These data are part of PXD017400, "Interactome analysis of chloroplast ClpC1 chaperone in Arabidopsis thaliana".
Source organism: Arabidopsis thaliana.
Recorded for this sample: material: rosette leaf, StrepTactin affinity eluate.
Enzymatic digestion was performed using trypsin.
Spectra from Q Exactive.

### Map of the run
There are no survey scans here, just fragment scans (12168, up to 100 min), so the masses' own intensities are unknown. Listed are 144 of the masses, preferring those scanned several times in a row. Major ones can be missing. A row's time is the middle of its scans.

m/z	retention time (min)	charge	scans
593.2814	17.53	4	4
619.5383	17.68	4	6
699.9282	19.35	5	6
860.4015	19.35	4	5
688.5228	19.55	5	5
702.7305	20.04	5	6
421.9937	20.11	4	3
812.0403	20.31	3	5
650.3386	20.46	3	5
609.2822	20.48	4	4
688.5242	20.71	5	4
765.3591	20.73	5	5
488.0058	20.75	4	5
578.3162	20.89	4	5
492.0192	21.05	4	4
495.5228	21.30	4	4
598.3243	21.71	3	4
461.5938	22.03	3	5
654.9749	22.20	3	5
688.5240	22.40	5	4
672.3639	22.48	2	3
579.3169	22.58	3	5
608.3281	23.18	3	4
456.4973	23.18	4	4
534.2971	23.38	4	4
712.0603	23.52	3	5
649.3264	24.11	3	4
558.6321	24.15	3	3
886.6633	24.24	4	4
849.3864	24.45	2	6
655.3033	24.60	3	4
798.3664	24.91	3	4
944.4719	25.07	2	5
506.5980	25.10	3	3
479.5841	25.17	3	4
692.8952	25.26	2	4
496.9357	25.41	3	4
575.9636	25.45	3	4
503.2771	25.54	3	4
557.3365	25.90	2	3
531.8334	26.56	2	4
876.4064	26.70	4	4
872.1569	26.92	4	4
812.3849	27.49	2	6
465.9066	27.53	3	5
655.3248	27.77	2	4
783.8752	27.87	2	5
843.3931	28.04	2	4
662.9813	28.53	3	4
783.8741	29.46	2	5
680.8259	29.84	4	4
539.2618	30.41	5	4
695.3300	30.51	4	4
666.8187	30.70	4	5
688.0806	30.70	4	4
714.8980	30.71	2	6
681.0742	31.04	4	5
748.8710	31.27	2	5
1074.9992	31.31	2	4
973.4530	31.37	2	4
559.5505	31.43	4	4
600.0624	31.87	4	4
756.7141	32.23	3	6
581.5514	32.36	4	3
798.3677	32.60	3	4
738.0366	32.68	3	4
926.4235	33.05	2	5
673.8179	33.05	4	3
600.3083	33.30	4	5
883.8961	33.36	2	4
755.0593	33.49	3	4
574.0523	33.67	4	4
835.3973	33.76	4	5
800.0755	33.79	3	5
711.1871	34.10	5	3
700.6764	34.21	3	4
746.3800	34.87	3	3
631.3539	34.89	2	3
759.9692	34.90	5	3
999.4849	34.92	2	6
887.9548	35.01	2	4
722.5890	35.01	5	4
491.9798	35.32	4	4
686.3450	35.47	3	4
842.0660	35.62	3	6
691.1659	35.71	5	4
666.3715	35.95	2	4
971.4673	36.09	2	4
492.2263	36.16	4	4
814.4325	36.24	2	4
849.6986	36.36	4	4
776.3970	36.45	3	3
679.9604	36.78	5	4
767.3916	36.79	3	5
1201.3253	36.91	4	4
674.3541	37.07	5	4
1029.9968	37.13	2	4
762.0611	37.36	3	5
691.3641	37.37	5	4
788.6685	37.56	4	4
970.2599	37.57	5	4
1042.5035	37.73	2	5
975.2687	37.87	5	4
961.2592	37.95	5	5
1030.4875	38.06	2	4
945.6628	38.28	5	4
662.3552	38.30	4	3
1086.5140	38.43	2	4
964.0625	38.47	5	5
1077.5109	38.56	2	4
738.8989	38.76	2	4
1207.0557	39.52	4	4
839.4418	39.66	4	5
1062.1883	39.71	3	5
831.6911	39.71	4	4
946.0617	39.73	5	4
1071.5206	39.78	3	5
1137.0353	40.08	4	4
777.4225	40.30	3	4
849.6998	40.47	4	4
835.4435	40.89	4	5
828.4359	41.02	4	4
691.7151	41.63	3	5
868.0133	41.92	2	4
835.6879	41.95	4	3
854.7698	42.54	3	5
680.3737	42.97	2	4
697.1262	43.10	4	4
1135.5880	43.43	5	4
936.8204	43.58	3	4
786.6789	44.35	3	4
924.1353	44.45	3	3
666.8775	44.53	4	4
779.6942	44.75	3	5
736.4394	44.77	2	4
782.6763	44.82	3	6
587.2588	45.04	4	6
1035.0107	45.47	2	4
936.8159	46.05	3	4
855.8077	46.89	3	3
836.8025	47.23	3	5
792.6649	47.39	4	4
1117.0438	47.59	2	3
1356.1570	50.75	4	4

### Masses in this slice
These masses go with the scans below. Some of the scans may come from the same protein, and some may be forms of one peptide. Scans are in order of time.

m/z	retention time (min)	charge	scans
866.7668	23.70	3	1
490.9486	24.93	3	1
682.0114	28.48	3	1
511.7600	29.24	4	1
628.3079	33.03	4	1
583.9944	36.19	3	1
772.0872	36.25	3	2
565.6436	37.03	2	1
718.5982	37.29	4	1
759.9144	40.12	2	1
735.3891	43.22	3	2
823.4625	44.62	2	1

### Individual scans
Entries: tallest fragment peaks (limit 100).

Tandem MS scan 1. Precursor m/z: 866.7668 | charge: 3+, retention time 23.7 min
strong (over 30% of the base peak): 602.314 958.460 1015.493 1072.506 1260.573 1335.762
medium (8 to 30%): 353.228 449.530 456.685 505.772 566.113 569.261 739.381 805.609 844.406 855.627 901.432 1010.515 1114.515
Top candidate: LASVPSGGGGGVAVASATSGGGGGGGAPAAESK, 0.90
Source protein: a variant or close relative of Large ribosomal subunit protein P2y (RPP2B, Q9SLF7)
Peak identities: y6 602.31; y10 844.41; y11 +G 901.43; y12 +G 958.46; y13 +G 1015.49; y14 +G 1072.51; y16 +TS 1260.57; y29++ 1114.52; b13 1010.52

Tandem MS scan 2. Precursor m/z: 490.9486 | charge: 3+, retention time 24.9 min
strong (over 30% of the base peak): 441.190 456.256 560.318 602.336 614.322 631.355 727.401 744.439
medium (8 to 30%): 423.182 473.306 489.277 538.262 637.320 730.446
Top candidate: GKDLAELIAAGREK, 0.90
Source protein: Large ribosomal subunit protein P2y (RPP2B, Q9SLF7) (or a close relative)
Peak identities: y4 489.28; y5 +A 560.32; y6 +A 631.36; y7 +I 744.44; b6 614.32; b7 +L 727.40

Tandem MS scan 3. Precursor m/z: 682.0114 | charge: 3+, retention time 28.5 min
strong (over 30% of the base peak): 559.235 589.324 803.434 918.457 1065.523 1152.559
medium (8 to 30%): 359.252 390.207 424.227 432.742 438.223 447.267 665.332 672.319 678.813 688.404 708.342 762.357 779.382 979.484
Top candidate: NIKHN[+0.9840]GNISFDDVTEIAR, 0.70; else NIKHNGN[+0.9840]ISFDDVTEIAR, 0.05; else N[+0.9840]IKHNGNISFDDVTEIAR, 0.05
Localization is not certain.
Source protein: Large ribosomal subunit protein uL11y (RPL12B, Q9LFH5) (or a close relative), if the peptide is right
Peak identities under the best match: y5 589.32; y6 +V 688.40; y7 +D 803.43; y8 +D 918.46; y9 +F 1065.52; y10 +S 1152.56; b6 665.33; b7 +N 779.38; b9 +IS 979.48; b12++ +FDD 678.81; b7-NH3 762.36; b8-NH3++ 438.22

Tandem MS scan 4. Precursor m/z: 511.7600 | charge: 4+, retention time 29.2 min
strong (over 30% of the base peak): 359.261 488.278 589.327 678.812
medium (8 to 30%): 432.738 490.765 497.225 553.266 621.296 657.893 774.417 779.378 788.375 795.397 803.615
Top candidate: NIKHN[+0.9840]GNISFDDVTEIAR, 0.60; else NIKHNGN[+0.9840]ISFDDVTEIAR, 0.15; else N[+0.9840]IKHNGNISFDDVTEIAR, 0.15
Localization is not certain.
Source protein: Large ribosomal subunit protein uL11y (RPL12B, Q9LFH5) (or a close relative)
Peak identities under the best match: y4 488.28; y5 +T 589.33; b7 779.38; b11++ 621.30; b12++ +D 678.81

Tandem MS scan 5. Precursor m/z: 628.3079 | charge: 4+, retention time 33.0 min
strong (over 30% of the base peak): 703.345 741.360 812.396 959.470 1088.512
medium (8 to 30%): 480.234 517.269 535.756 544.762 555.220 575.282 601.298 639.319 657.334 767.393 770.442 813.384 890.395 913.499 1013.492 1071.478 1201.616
Top candidate: NKQTGQVEGYGFIEFASHAAAER, 0.90
Source protein: Polyadenylate-binding protein RBP45B (RBP45B, Q9SAB3)
Peak identities: y5 517.27; y7 +SH 741.36; y8 +A 812.40; y9 +F 959.47; y9++ 480.23; y10 +E 1088.51; y10++ 544.76; y11 +I 1201.62; y11++ 601.30; y13++ +GF 703.35; y15++ +GY 813.38; b6 657.33; y10-NH3 1071.48; y10-H2O++ 535.76; b6-H2O 639.32

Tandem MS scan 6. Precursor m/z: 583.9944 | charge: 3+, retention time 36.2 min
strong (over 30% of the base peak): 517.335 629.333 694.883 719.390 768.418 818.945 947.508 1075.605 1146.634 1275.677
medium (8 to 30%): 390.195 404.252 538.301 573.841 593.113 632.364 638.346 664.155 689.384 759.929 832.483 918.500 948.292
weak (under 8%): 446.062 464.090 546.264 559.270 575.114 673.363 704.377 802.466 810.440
Top candidate: ITFLEAKDISDLGSLK, 0.99
Source protein: Tagatose-6-phosphate ketose/aldose isomerase, putative (Mog1/PsbP/DUF1795-like photosystem II reaction center PsbP family protein) (At5g27390, A0A1P8BEU1)
Peak identities: y4 404.25; y5 +L 517.34; y6 +D 632.36; y7 +S 719.39; y8 +I 832.48; y9 +D 947.51; y10 +K 1075.61; y10++ 538.30; y11 +A 1146.63; y12 +E 1275.68; y12++ 638.35; y13++ +L 694.88; y14++ +F 768.42; y15++ +T 818.95; b8 918.50; y12-H2O++ 629.33; y15-NH3++ 810.44

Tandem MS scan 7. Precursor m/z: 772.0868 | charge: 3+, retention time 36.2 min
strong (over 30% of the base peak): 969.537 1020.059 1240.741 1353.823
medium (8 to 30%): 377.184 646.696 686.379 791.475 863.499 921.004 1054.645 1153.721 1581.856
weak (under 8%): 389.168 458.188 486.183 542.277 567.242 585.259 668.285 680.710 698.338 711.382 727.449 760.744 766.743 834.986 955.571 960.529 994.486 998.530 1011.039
Top candidate: FQTPDGSEVLSVVIRPSNQLK, 0.99
Source protein: Tagatose-6-phosphate ketose/aldose isomerase, putative (Mog1/PsbP/DUF1795-like photosystem II reaction center PsbP family protein) (At5g27390, A0A1P8BEU1)
Peak identities: y6 686.38; y8 +IR 955.57; y9 +V 1054.65; y10 +V 1153.72; y11 +S 1240.74; y12 +L 1353.82; y14++ +EV 791.48; y15++ +S 834.99; y16++ +G 863.50; y17++ +D 921.00; y18++ +P 969.54; y18+++ 646.70; y19++ +T 1020.06; b3 +FQT 377.18; y18-H2O++ 960.53; y19-H2O++ 1011.04; internal PDGSE 486.18

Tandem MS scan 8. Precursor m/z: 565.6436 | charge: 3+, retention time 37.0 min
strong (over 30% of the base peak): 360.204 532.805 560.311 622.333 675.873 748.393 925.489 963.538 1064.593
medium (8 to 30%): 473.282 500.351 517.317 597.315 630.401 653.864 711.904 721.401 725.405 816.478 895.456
Top candidate: SLSTLETFWLKGNAK, 0.99
Source protein: Glutathione S-transferase T1 (GSTT1, Q9ZRT5)
Peak identities: y5 517.32; y6 +L 630.40; y7 +W 816.48; y8 +F 963.54; y9 +T 1064.59; y9++ 532.81; y10++ +E 597.32; b11++ 653.86

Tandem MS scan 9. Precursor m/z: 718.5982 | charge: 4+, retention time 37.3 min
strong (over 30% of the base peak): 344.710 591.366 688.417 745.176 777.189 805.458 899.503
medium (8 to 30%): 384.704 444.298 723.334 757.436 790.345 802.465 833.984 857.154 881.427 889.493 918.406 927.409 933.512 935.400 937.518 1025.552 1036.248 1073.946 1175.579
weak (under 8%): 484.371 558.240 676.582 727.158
Top candidate: SSM[+15.9949]VHYDEKGEEGLFSGLSNPFIVGR, 0.45; else SSM[+15.9949]VHYDEKGEEGLFSGLSNPFLVGR, 0.45
The I/L forms fit the peaks equally well.
Source protein: Anthranilate synthase beta subunit 1, chloroplastic (ASB1, Q42565) (or a close relative)
Peak identities under the best match: y4 444.30; y5 +F 591.37; y6 +P 688.42; y6++ 344.71; y7 +N 802.47; y8 +S 889.49; b5 558.24; b17++ 935.40

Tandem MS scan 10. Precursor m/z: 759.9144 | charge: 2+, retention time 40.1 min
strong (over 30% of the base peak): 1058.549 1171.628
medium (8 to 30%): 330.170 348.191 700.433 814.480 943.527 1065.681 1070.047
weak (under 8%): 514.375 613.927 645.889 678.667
Top candidate: FSLIDENGELLIR, 0.99
Source protein: 2'-phosphotransferase (EMB1067, F4IW51)
Peak identities: y4 514.38; y6 +GE 700.43; y7 +N 814.48; y8 +E 943.53; y9 +D 1058.55; y10 +I 1171.63; b3 +FSL 348.19

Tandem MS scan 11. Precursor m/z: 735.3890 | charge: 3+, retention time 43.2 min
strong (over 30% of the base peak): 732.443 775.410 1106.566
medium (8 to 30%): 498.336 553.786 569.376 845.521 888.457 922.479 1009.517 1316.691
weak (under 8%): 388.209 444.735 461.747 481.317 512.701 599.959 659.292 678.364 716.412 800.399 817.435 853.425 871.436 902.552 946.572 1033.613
Top candidate: VLQTFNNAPIPSFPDQLFR, 0.90
Source protein: Polyadenylate-binding protein RBP45B (RBP45B, Q9SAB3)
Peak identities: y5 678.36; y6 +P 775.41; y6++ 388.21; y7 +F 922.48; y7++ 461.75; y8 +S 1009.52; y9 +P 1106.57; y9++ 553.79; y11 +PI 1316.69; b7 817.44; b8 +A 888.46; b7-NH3 800.40; b8-NH3 871.44

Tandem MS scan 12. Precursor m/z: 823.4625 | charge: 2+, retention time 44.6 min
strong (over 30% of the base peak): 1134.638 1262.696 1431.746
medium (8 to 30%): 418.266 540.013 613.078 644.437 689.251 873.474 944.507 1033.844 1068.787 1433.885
Top candidate: VNGIQFDEVLISLAK, 0.90
Source protein: Glutathione S-transferase T1 (GSTT1, Q9ZRT5)
Peak identities: y4 418.27; y6 +LI 644.44; y10 1134.64; y11 +Q 1262.70

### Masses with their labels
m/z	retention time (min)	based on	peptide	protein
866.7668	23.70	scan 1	LASVPSGGGGGVAVASATSGGGGGGGAPAAESK	a variant or close relative of RPP2B
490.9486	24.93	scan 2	GKDLAELIAAGREK	RPP2B (or a close relative)
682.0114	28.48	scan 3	NIKHN[+0.9840]GNISFDDVTEIAR (uncertain)	RPL12B (or a close relative), if the peptide is right
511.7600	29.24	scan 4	NIKHN[+0.9840]GNISFDDVTEIAR (site uncertain)	RPL12B (or a close relative)
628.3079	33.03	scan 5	NKQTGQVEGYGFIEFASHAAAER	RBP45B
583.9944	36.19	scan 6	ITFLEAKDISDLGSLK	Tagatose-6-phosphate ketose/aldose isomerase, putative (Mog1/PsbP/DUF1795-like photosystem II reaction center PsbP family protein) (A0A1P8BEU1)
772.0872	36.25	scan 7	FQTPDGSEVLSVVIRPSNQLK	Tagatose-6-phosphate ketose/aldose isomerase, putative (Mog1/PsbP/DUF1795-like photosystem II reaction center PsbP family protein) (A0A1P8BEU1)
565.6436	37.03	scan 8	SLSTLETFWLKGNAK	GSTT1
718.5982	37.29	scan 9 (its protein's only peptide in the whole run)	SSM[+15.9949]VHYDEKGEEGLFSGLSNPFIVGR (I or L uncertain)	ASB1 (or a close relative) (rests on one peptide)
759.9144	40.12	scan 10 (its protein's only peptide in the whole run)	FSLIDENGELLIR	2'-phosphotransferase (F4IW51) (rests on one peptide)
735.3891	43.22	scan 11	VLQTFNNAPIPSFPDQLFR	RBP45B
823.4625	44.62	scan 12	VNGIQFDEVLISLAK	GSTT1

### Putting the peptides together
- Scans 1 and 2: 2 peptides of Large ribosomal subunit protein P2y (RPP2B, Q9SLF7) or of its close relatives.
- Scans 5 and 11: 2 peptides of Polyadenylate-binding protein RBP45B (RBP45B, Q9SAB3). These scans cover residues 96-137 of its 405 residues.
- Scans 6 and 7: 2 peptides of Tagatose-6-phosphate ketose/aldose isomerase, putative (Mog1/PsbP/DUF1795-like photosystem II reaction center PsbP family protein) (At5g27390, A0A1P8BEU1). These scans cover residues 123-159 of its 272 residues.
- Scans 8 and 12: 2 peptides of Glutathione S-transferase T1 (GSTT1, Q9ZRT5). These scans cover residues 24-38 and 144-158 of its 245 residues.